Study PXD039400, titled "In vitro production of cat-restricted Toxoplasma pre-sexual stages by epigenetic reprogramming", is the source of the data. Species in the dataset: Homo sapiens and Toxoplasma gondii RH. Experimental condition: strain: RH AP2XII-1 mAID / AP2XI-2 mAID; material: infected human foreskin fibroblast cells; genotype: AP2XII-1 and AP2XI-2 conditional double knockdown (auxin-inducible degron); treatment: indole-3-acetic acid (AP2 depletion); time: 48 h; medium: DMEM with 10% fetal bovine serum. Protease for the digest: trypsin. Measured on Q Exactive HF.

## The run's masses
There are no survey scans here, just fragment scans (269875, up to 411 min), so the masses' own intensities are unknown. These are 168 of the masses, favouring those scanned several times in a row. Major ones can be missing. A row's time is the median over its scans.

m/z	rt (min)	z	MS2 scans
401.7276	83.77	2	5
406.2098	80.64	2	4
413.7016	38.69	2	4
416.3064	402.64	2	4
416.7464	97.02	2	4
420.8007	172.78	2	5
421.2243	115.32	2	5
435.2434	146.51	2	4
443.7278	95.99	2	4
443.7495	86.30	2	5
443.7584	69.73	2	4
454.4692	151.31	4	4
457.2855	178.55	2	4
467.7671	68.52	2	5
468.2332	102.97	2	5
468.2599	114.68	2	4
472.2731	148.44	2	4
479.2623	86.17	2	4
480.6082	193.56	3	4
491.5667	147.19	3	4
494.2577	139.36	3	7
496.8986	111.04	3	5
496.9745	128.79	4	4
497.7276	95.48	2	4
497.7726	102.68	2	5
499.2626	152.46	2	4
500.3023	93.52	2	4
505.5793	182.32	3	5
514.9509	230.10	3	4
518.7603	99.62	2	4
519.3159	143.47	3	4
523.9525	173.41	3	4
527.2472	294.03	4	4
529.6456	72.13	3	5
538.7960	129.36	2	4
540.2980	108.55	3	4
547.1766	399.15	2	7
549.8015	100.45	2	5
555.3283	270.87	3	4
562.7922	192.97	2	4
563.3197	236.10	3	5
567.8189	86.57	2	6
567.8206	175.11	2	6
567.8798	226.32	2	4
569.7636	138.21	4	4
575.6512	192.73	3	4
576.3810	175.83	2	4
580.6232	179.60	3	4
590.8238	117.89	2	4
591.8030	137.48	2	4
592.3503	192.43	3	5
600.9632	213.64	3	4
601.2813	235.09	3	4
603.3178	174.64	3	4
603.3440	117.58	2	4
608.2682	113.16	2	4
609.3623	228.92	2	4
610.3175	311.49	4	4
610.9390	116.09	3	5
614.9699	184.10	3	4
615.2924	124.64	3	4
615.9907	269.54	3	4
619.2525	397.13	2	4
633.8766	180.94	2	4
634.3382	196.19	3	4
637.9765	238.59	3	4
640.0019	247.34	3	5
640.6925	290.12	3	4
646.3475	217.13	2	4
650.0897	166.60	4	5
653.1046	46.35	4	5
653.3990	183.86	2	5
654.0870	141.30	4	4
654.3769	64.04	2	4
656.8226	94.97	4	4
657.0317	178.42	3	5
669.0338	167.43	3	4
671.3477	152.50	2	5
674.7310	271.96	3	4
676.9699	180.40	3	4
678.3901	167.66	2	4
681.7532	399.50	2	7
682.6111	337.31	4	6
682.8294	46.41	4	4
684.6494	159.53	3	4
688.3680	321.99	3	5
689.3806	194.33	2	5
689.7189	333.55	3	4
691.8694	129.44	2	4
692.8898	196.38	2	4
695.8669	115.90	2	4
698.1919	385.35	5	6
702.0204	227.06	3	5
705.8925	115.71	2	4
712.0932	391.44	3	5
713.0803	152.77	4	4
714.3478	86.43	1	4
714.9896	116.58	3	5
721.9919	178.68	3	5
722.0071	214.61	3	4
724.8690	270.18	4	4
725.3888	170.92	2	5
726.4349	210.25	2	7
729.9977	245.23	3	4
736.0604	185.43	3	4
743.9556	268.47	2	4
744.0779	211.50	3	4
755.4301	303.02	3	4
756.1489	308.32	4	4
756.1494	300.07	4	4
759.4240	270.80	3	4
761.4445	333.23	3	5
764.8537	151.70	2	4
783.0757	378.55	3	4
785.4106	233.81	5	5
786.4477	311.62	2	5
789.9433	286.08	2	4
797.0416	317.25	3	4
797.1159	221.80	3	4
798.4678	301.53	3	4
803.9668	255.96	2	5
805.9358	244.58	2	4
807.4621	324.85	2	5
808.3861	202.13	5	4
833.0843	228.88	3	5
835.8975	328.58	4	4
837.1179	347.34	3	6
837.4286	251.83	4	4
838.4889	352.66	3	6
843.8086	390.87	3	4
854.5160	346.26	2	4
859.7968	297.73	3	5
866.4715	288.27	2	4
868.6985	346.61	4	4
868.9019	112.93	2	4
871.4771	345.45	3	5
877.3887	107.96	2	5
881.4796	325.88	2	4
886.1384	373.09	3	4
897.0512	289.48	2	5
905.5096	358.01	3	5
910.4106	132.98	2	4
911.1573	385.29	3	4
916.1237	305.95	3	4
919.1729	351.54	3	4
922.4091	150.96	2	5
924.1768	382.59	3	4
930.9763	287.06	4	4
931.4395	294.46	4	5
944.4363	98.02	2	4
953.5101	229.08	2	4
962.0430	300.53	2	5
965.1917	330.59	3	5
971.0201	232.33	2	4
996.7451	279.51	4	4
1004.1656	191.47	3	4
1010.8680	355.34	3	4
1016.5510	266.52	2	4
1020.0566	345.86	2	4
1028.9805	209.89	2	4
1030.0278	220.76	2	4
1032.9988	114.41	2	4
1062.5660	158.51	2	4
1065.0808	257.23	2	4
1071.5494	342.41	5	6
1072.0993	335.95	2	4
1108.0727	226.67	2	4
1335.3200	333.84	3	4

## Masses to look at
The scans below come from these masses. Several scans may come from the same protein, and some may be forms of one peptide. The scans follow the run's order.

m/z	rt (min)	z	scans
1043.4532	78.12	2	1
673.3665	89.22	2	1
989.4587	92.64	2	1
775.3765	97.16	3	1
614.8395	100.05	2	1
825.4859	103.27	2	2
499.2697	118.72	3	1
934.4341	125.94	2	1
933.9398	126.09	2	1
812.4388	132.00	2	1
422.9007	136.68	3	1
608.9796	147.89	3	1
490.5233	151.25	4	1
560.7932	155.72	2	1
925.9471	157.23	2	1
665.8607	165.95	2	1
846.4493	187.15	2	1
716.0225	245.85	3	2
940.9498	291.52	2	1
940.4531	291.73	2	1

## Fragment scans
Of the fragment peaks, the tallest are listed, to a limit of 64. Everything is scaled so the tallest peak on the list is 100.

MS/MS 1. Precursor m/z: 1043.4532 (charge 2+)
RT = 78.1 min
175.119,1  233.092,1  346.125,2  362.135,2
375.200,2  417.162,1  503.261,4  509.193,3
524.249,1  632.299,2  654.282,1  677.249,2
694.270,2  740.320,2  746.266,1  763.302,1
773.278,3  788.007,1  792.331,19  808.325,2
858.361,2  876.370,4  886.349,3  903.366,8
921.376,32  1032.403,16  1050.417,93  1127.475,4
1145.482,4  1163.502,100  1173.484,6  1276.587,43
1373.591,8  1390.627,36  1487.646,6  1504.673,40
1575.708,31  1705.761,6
Hits: no confident match

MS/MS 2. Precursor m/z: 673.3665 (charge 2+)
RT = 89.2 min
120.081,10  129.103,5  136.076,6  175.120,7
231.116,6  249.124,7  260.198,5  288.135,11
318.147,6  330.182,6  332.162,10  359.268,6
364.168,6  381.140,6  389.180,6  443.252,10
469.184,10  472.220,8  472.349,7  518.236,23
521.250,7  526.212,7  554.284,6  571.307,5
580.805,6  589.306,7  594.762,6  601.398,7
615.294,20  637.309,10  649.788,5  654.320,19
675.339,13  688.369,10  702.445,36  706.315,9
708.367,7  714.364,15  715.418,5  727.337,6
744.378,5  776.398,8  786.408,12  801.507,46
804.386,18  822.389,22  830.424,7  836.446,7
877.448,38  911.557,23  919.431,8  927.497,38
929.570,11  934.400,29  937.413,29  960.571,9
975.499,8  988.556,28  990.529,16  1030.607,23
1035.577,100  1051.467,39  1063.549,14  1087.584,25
Hits:
#1 EGETQVTEIVLK: 0.99
Fragment matches: 801.51 = y7+, 702.45 = y6+, 911.56 = y8-H2O+, 1030.61 = y9+, 929.57 = y8+, 472.35 = y4+, 601.40 = y5+, 359.27 = y3+, 727.34 = b7-H2O+, 260.20 = y2+, 129.10 = y1-H2O+

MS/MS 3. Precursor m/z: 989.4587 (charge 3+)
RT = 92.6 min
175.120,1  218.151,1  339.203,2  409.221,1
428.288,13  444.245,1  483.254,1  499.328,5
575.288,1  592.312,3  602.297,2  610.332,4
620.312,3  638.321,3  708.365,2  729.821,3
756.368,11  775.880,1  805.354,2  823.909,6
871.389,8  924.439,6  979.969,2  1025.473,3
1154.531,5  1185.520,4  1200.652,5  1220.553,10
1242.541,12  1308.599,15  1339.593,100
Hits: none found

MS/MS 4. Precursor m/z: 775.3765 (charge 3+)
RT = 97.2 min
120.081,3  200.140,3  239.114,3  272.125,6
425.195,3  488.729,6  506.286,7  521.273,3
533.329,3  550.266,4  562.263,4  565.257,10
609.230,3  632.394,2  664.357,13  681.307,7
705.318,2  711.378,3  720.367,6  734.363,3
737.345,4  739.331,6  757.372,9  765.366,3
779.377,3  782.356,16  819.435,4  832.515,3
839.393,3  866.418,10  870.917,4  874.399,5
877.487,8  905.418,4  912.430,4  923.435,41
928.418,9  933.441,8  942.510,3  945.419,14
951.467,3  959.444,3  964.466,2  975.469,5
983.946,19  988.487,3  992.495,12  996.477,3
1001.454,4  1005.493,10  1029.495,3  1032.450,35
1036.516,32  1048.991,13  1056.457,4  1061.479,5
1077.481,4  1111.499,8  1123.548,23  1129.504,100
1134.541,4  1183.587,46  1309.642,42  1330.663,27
Hits:
#1 QVIQDGDTHFFLGSDSAPHPR: 0.99
Fragment matches: 1183.59 = y11+, 923.44 = y9+, 1036.52 = y10+, 1330.66 = y12+, 983.95 = y18-NH3++, 664.36 = y6+, 1048.99 = y19++, 866.42 = y8+, 928.42 = y17++, 506.29 = y4+, 488.73 = b9-H2O++, 739.33 = b7-NH3+, 874.40 = b16++, 905.42 = y9-H2O+, 870.92 = y16++, 562.26 = b10-H2O++, 839.39 = b8-H2O+, 734.36 = y13++, 200.14 = a2+, 779.38 = y7+, 425.20 = y8-NH3++, 120.08 = F immonium
Likely interfering peptide: GDVFPSYTC[Carbamidomethyl]TC[Carbamidomethyl]LK (2+), giving 272.13 = b3+, 521.27 = y4+, 681.31 = y5+, 782.36 = y6+, 945.42 = y7+, 1032.45 = y8+, 1129.50 = y9+

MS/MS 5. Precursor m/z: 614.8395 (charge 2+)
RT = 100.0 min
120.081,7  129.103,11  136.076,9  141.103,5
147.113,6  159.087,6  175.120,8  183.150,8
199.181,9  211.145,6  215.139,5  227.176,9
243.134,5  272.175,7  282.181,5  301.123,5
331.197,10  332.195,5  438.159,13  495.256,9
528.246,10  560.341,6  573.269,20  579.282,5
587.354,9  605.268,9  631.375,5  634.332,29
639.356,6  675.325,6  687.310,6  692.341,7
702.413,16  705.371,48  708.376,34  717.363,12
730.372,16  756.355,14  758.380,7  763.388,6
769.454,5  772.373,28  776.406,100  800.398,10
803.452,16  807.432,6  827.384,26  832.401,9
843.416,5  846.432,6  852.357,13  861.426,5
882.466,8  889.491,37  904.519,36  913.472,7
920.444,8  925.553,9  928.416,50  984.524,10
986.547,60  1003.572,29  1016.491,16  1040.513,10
Hits:
#1 LEPLAAGSAFPR: 0.99
Fragment matches: 776.41 = y8+, 986.55 = y10+, 705.37 = y7+, 889.49 = y9+, 634.33 = y6+, 175.12 = y1+, 120.08 = F immonium, 272.18 = y2+, 243.13 = b2+, 282.18 = int PLA, 215.14 = a2+

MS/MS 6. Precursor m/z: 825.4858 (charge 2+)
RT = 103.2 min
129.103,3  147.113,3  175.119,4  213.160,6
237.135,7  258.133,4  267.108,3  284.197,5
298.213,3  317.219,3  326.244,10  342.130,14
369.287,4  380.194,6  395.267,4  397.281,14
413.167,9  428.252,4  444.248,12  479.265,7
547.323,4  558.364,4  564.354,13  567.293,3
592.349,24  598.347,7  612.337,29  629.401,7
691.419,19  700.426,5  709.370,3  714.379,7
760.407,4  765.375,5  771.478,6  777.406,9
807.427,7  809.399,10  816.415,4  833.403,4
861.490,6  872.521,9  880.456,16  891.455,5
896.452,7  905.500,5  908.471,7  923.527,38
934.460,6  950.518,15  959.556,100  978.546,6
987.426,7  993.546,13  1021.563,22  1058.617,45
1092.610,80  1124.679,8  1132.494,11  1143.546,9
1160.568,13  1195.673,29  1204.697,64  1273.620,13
Hits:
#1 IVLEHVSTAAAIQAVK: 0.99
Fragment matches: 959.56 = y10+, 1092.61 = b11+, 1058.62 = y11+, 1195.67 = y12+, 592.35 = b5+, 1021.56 = b10+, 691.42 = b6+, 950.52 = b9+, 564.35 = a5+, 326.24 = b3+, 872.52 = y9+, 479.27 = int VLEH, 598.35 = y12++, 237.14 = int HV, 629.40 = y6+, 213.16 = b2+, 861.49 = b8-H2O+, 380.19 = int LEH, 771.48 = y8+, 700.43 = y7+, 428.25 = y4-NH3+, 558.36 = y5+, 317.22 = y3+, 267.11 = int EH, 129.10 = y1-H2O+, 147.11 = y1+

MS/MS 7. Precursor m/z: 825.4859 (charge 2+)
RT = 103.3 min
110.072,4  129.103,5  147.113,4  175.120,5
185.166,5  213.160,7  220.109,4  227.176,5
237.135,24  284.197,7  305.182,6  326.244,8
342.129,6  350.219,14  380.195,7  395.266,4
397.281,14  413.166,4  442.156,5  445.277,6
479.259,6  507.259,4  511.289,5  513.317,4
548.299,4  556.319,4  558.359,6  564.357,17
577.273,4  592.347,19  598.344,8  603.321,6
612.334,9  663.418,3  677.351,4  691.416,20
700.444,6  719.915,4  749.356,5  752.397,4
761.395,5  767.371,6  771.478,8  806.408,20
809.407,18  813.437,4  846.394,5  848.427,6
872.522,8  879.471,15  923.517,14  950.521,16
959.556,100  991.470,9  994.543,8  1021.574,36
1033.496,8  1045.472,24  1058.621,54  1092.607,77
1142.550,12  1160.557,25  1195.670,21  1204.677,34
The same precursor as scan 6 and at about the same time. The peaks in common include that scan's y1+, y5+, y8+, y9+, y10+, y11+, y12+ and y12++.
Hits:
#1 IVLEHVSTAAAIQAVK: 0.99
Fragment matches: 959.56 = y10+, 1092.61 = b11+, 1058.62 = y11+, 1021.57 = b10+, 237.14 = int HV, 1195.67 = y12+, 691.42 = b6+, 592.35 = b5+, 771.48 = y8+, 872.52 = y9+, 326.24 = b3+, 598.34 = y12++, 213.16 = b2+, 380.20 = int LEH, 445.28 = y4+, 479.26 = int VLEH, 558.36 = y5+, 700.44 = y7+, 511.29 = b10++, 129.10 = y1-H2O+, 185.17 = a2+, 147.11 = y1+, 110.07 = H immonium, 663.42 = a6+

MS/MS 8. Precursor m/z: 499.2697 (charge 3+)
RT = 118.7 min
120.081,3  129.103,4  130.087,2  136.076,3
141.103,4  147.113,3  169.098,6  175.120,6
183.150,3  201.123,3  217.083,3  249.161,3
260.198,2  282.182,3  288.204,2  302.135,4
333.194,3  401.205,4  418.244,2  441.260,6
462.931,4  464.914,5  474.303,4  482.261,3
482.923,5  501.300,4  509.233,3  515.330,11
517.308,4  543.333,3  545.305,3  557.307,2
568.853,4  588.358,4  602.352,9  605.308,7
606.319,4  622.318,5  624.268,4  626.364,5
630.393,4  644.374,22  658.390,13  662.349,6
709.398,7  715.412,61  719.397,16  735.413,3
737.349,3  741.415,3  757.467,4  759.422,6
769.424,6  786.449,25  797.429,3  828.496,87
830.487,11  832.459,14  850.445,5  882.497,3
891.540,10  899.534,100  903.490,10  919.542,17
Hits:
#1 KSTMVYGAAEAVIR: 0.90
Fragment matches: 786.45 = y8+, 658.39 = y6+, 769.42 = y8-NH3+, 175.12 = y1+, 136.08 = Y immonium, 288.20 = y2+

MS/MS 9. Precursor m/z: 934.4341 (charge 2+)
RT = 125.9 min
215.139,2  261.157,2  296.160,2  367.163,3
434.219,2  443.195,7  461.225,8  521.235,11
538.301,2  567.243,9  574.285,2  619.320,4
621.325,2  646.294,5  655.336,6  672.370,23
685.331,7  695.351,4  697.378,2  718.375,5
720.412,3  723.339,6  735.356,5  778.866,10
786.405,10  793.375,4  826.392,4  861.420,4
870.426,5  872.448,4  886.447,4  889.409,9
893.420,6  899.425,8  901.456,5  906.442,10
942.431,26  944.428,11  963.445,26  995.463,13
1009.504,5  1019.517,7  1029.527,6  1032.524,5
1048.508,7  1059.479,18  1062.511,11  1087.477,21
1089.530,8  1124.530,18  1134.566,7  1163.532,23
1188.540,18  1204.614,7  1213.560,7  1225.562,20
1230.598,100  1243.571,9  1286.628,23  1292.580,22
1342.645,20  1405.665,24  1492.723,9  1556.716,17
Hits:
#1 EIAM[Oxidation]LEDDFNPNSINK as its M+2 isotope: 0.90
Fragment matches: 1405.67 = y12+, 672.37 = y6+, 1163.53 = y10+, 1292.58 = y11+, 1048.51 = y9+, 685.33 = b6-H2O+, 443.20 = b4-H2O+, 296.16 = b3-H2O+, 261.16 = y2+, 215.14 = a2+

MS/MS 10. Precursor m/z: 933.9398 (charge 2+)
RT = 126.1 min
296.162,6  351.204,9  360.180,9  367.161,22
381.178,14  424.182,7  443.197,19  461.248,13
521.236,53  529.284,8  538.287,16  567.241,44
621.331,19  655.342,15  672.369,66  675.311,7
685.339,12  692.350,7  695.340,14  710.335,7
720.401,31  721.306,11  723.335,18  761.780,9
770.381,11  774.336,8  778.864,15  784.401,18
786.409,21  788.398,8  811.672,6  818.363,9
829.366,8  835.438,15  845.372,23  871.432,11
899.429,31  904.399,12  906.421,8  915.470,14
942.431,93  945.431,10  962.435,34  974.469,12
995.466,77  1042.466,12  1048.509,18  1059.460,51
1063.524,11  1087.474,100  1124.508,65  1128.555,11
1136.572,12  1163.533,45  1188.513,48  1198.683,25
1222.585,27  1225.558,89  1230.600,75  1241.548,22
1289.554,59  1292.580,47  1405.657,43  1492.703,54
Hits:
#1 EIAM[Oxidation]LEDDFNPNSINK as its M+1 isotope: 0.90
Fragment matches: 672.37 = y6+, 1292.58 = y11+, 1163.53 = y10+, 1405.66 = y12+, 786.41 = y7+, 443.20 = b4-H2O+, 1048.51 = y9+, 655.34 = y6-NH3+, 915.47 = y8-H2O+, 818.36 = b7+, 296.16 = b3-H2O+

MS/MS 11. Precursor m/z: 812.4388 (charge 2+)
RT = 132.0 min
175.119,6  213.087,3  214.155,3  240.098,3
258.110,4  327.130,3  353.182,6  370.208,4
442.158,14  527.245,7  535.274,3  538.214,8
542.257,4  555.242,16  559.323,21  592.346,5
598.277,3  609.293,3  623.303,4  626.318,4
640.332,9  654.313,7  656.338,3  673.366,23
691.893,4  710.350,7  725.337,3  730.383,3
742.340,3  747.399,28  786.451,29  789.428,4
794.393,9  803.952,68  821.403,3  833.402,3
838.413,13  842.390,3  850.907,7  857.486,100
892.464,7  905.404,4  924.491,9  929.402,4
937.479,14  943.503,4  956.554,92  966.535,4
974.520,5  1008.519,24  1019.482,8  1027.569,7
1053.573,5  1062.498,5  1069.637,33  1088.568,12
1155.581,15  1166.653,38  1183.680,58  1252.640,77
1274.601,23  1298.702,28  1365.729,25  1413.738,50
Hits:
#1 LPDNDLVALNPSISR: 0.95
Fragment matches: 857.49 = y8+, 956.55 = y9+, 1413.74 = y13+, 1166.65 = y11-H2O+, 1069.64 = y10+, 786.45 = y7+, 1298.70 = y12+, 673.37 = y6+, 559.32 = y5+, 555.24 = b5+, 442.16 = int PDND, 538.21 = b5-NH3+, 527.25 = a5+, 654.31 = int PDNDLV, 175.12 = y1+, 821.40 = b8-NH3+, 656.34 = y6-NH3+, 213.09 = int PD, 327.13 = int PDN

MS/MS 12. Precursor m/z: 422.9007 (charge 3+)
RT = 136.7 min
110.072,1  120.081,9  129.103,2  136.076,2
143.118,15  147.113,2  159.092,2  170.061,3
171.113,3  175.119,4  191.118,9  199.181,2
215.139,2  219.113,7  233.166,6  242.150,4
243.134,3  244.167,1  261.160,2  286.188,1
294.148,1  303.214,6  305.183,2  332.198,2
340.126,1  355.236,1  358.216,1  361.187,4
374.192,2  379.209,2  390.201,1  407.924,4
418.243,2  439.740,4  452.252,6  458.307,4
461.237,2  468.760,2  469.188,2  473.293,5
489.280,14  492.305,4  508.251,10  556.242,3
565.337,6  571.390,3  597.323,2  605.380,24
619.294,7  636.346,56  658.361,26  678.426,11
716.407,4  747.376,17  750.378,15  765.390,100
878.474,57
Hits:
#1 GIAFIEFADRK: 0.99
Fragment matches: 765.39 = y6+, 878.47 = y7+, 636.35 = y5+, 747.38 = y6-H2O+, 143.12 = a2+, 489.28 = y4+, 191.12 = int AF-CO, 120.08 = F immonium, 219.11 = int AF, 303.21 = y2+, 233.17 = int FI-CO, 439.74 = y7++, 242.15 = b3+, 171.11 = b2+, 243.13 = int IE, 129.10 = y1-H2O+, 418.24 = y3+, 215.14 = int IE-CO, 147.11 = y1+, 261.16 = int FI, 374.19 = y6-H2O++, 332.20 = int IAF, 461.24 = int AFIE, 390.20 = int FIE, 286.19 = y2-NH3+

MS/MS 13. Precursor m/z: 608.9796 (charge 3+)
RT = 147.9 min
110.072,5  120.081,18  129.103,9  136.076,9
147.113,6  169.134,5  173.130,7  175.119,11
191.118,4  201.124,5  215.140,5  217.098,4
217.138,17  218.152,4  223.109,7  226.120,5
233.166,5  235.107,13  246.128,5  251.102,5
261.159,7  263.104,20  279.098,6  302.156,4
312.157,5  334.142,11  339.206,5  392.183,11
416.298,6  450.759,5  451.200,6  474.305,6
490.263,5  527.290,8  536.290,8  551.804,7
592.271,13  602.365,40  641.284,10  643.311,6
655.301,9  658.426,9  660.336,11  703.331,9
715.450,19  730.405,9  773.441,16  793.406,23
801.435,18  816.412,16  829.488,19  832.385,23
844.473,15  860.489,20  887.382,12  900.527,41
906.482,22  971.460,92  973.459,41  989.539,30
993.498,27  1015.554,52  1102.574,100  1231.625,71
Hits:
#1 FDAFLESDANLGELKR: 0.99
Fragment matches: 1102.57 = y10+, 1231.63 = y11+, 1015.55 = y9+, 900.53 = y8+, 602.37 = y5+, 263.10 = b2+, 829.49 = y7+, 715.45 = y6+, 120.08 = F immonium, 235.11 = a2+, 334.14 = b3+, 175.12 = y1+, 551.80 = y10++, 261.16 = int FL, 416.30 = y3+, 233.17 = int FL-CO, 450.76 = y8++

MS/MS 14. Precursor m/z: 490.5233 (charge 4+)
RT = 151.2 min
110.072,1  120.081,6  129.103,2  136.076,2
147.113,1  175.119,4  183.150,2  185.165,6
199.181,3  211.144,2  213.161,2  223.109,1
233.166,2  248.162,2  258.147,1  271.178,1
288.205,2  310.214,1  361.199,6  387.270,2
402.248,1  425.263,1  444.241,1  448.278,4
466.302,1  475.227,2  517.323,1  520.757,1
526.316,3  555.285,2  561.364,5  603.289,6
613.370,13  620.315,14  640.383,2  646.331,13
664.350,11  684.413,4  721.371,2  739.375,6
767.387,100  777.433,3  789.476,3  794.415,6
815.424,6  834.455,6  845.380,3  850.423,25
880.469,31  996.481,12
Hits:
#1 AKPLVMPLISDMHTHLR: 0.99
Fragment matches: 880.47 = y15++, 646.33 = y5-NH3+, 996.48 = y8+, 794.42 = y6+, 175.12 = y1+, 526.32 = y4+, 640.38 = b6+, 288.21 = y2+, 555.29 = y9++, 271.18 = y2-NH3+, 517.32 = b10-NH3++, 110.07 = H immonium, 310.21 = int PLV, 425.26 = y3+

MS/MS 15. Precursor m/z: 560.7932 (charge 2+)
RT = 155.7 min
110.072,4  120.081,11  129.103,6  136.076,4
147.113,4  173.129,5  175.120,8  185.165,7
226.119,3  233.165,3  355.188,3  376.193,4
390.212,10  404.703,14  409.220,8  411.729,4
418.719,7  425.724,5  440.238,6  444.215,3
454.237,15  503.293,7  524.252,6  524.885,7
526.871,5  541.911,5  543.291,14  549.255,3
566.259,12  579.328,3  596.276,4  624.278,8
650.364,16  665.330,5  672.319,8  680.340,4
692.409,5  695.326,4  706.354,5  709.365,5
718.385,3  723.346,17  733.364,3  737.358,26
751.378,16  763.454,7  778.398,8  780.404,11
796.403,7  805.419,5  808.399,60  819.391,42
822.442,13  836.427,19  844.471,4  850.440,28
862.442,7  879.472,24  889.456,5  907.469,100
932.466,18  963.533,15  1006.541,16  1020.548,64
Hits:
#1 GGDQLFLWGK: 0.90
Fragment matches: 650.36 = y5+, 1006.54 = y8+, 120.08 = F immonium, 390.21 = y3+, 763.45 = y6+, 503.29 = y4+, 129.10 = y1-H2O+, 147.11 = y1+

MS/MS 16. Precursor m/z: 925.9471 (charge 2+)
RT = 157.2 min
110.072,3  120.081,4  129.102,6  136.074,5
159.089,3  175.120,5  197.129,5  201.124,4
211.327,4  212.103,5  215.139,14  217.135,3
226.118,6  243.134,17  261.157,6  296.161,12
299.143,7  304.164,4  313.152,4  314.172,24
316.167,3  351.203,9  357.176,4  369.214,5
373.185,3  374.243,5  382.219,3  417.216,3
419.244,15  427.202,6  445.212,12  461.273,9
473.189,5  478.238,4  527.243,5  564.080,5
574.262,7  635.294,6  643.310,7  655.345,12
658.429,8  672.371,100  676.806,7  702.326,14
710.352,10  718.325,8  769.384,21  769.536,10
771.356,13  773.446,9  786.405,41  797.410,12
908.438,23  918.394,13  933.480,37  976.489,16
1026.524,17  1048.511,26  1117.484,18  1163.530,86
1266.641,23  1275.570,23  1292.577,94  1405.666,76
Hits:
#1 EIAMLEDDFNPNSINK as its M+1 isotope: 0.90
Fragment matches: 672.37 = y6+, 1292.58 = y11+, 1163.53 = y10+, 1405.67 = y12+, 786.41 = y7+, 933.48 = y8+, 1048.51 = y9+, 314.17 = b3+, 1275.57 = b11+, 769.38 = y7-NH3+, 243.13 = b2+, 215.14 = a2+, 655.35 = y6-NH3+, 445.21 = b4+, 296.16 = b3-H2O+, 461.27 = y4+, 427.20 = b4-H2O+, 261.16 = y2+, 129.10 = y1-H2O+, 473.19 = int LEDD, 212.10 = int NP, 374.24 = y3+, 120.08 = F immonium, 201.12 = int SI, 417.22 = a4+, 316.17 = int IAM

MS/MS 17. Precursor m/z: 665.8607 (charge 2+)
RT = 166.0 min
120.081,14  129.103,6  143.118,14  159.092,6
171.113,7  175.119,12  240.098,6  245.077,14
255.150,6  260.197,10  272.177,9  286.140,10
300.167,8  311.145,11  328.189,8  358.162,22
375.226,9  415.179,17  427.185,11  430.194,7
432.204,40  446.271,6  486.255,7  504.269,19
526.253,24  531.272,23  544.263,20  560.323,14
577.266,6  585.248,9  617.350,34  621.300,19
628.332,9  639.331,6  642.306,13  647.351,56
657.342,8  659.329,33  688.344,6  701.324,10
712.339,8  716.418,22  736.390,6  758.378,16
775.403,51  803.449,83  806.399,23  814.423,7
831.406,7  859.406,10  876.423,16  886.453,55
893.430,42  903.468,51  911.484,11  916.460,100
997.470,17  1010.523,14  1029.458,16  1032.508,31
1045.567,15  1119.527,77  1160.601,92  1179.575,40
Hits:
#1 AVDELSVIEDIK: 0.99
Fragment matches: 1160.60 = y10+, 803.45 = y7+, 617.35 = y5+, 716.42 = y6+, 358.16 = int DEL, 504.27 = y4+, 415.18 = b4+, 1045.57 = y9+, 143.12 = a2+, 260.20 = y2+, 286.14 = b3+, 375.23 = y3+, 657.34 = prec-NH3++, 171.11 = b2+, 486.26 = y4-H2O+, 129.10 = y1-H2O+
Likely interfering peptide: VLDMANGLFEQQSNSLAR (3+), giving 175.12 = y1+, 328.19 = b3+, 446.27 = y4+, 647.35 = y6+, 701.32 = b7+, 775.40 = y7+, 903.47 = y8+, 1032.51 = y9+, 1179.58 = y10+

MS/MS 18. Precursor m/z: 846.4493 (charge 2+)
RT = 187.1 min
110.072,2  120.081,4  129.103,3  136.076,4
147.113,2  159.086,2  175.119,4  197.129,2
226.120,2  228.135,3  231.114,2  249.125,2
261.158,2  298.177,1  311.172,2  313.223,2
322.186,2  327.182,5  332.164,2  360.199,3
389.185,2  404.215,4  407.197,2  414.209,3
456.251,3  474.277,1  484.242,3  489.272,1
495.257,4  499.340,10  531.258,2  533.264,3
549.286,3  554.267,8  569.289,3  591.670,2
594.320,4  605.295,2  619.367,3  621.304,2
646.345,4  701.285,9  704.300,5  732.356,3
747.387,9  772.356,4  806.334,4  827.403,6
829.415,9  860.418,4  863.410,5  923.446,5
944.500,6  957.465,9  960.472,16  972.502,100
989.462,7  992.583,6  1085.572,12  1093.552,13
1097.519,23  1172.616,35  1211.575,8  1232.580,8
Hits:
#1 GTFTLSLPQTLEAGEK: 0.99
Fragment matches: 972.50 = y9+, 1172.62 = y11+, 1085.57 = y10+, 747.39 = y7+, 120.08 = F immonium, 646.35 = y6+, 404.22 = y4+, 533.26 = y5+, 129.10 = y1-H2O+, 407.20 = b4+, 226.12 = int PQ, 231.11 = int TF-H2O, 389.19 = b4-H2O+, 249.13 = int TF, 147.11 = y1+, 298.18 = int SLP

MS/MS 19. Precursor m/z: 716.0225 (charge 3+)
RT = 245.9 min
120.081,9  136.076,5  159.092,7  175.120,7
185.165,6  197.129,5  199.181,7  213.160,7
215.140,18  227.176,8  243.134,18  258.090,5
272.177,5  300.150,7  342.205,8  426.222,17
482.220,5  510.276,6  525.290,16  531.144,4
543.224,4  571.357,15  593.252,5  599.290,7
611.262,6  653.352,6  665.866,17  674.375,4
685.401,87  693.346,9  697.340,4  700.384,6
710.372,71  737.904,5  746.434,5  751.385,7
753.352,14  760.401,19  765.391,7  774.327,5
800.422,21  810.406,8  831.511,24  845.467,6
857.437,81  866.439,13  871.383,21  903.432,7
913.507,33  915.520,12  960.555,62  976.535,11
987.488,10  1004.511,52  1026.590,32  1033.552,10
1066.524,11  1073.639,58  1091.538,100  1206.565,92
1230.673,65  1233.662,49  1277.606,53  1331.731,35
Hits:
#1 ELVWLNNADSFFGQVHNR: 0.99
Fragment matches: 1091.54 = y9+, 1206.57 = y10+, 857.44 = y7+, 710.37 = y6+, 1277.61 = y11+, 1004.51 = y8+, 243.13 = b2+, 215.14 = a2+, 426.22 = y3+, 525.29 = y4+, 753.35 = y13++, 987.49 = y8-NH3+, 120.08 = F immonium, 693.35 = y6-NH3+, 342.21 = b3+, 159.09 = W immonium, 175.12 = y1+, 213.16 = int LV, 185.17 = int LV-CO, 653.35 = y5+, 510.28 = b4-H2O+
Likely interfering peptide: VPC[Carbamidomethyl]IELFPLVSR (2+), giving 197.13 = b2+, 571.36 = y5+, 599.29 = b5+, 831.51 = y7+, 960.56 = y8+, 1073.64 = y9+, 1233.66 = y10+

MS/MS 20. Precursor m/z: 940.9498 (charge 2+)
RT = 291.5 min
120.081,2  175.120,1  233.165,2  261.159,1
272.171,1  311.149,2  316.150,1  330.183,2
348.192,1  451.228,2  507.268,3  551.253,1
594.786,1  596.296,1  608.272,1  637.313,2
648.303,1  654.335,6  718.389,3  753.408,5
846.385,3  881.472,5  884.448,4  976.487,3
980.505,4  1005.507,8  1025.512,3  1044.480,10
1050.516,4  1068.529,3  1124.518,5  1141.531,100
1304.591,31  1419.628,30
Hits:
#1 FLSLDYPC[Carbamidomethyl]MVFFQGR as its M+1 isotope: 0.99
Fragment matches: 1141.53 = y9+, 1304.59 = y10+, 1419.63 = y11+, 1044.48 = y8+, 654.34 = y5+, 753.41 = y6+, 1124.52 = y9-NH3+, 884.45 = y7+, 507.27 = y4+, 233.17 = a2+, 637.31 = y5-NH3+, 330.18 = b3-H2O+, 120.08 = F immonium, 316.15 = int SLD, 261.16 = b2+, 175.12 = y1+, 348.19 = b3+

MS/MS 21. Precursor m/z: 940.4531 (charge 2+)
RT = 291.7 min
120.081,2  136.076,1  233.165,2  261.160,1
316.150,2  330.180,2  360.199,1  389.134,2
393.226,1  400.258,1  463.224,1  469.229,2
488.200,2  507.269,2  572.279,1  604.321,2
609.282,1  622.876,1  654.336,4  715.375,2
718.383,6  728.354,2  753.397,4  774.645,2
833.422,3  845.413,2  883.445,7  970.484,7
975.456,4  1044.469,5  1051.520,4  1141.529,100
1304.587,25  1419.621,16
Hits:
#1 FLSLDYPC[Carbamidomethyl]MVFFQGR: 0.99
Fragment matches: 1141.53 = y9+, 1304.59 = y10+, 1419.62 = y11+, 1044.47 = y8+, 753.40 = y6+, 654.34 = y5+, 507.27 = y4+, 120.08 = F immonium, 233.17 = a2+, 488.20 = int PC[Carbamidomethyl]MV, 389.13 = int PC[Carbamidomethyl]M, 330.18 = b3-H2O+, 316.15 = int SLD, 261.16 = b2+, 136.08 = Y immonium, 360.20 = y3+

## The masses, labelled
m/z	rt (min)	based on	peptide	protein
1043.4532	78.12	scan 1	unknown	-
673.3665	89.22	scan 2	EGETQVTEIVLK	RNA recognition motif-containing protein (A0A0F7V318)
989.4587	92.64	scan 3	unknown	-
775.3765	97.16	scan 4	QVIQDGDTHFFLGSDSAPHPR	dihydroorotase (A0A0F7USJ9)
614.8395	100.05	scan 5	LEPLAAGSAFPR	Uncharacterized protein (B9Q6L5)
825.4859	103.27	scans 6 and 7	IVLEHVSTAAAIQAVK	dihydroorotase (A0A0F7USJ9)
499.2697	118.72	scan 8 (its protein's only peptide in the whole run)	KSTMVYGAAEAVIR	COBL (rests on one peptide)
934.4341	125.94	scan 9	EIAM[Oxidation]LEDDFNPNSINK as its M+2 isotope	RNA recognition motif-containing protein (A0A0F7V318)
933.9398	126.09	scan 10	EIAM[Oxidation]LEDDFNPNSINK as its M+1 isotope	RNA recognition motif-containing protein (A0A0F7V318)
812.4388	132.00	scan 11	LPDNDLVALNPSISR	RNA recognition motif-containing protein (A0A0F7V318)
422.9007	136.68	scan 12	GIAFIEFADRK	RNA recognition motif-containing protein (A0A0F7V318)
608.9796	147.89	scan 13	FDAFLESDANLGELKR	Uncharacterized protein (B9Q6L5)
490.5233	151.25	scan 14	AKPLVMPLISDMHTHLR	dihydroorotase (A0A0F7USJ9)
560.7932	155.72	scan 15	GGDQLFLWGK	Regulator chromosome condensation1 repeat domain-containing protein (B6K972)
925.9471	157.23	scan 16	EIAMLEDDFNPNSINK as its M+1 isotope	RNA recognition motif-containing protein (A0A0F7V318)
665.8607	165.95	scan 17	AVDELSVIEDIK	RNA recognition motif-containing protein (A0A0F7V318)
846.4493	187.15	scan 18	GTFTLSLPQTLEAGEK	Uncharacterized protein (B9Q6L5)
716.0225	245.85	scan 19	ELVWLNNADSFFGQVHNR	RNA recognition motif-containing protein (A0A0F7V318)
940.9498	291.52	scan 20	FLSLDYPC[Carbamidomethyl]MVFFQGR as its M+1 isotope	RNA recognition motif-containing protein (A0A0F7V318)
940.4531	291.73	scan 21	FLSLDYPC[Carbamidomethyl]MVFFQGR	RNA recognition motif-containing protein (A0A0F7V318)

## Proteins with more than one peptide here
- Scans 2, 9, 10, 11, 12, 16, 17, 19, 20 and 21: 7 peptides of RNA recognition motif-containing protein (BN1205_109120, A0A0F7V318, Toxoplasma gondii). These scans cover residues 50-64, 81-92, 140-157, 206-217, 227-241, 319-334 and 387-397 of its 763 residues.
- Scans 4, 6, 7 and 14: 3 peptides of dihydroorotase (BN1205_014170, A0A0F7USJ9, Toxoplasma gondii). These scans cover residues 23-39, 187-202 and 270-290 of its 403 residues.
- Scans 5, 13 and 18: 3 peptides of Uncharacterized protein (BN1205_060770, B9Q6L5, Toxoplasma gondii). These scans cover residues 275-286, 353-368 and 911-926 of its 2482 residues.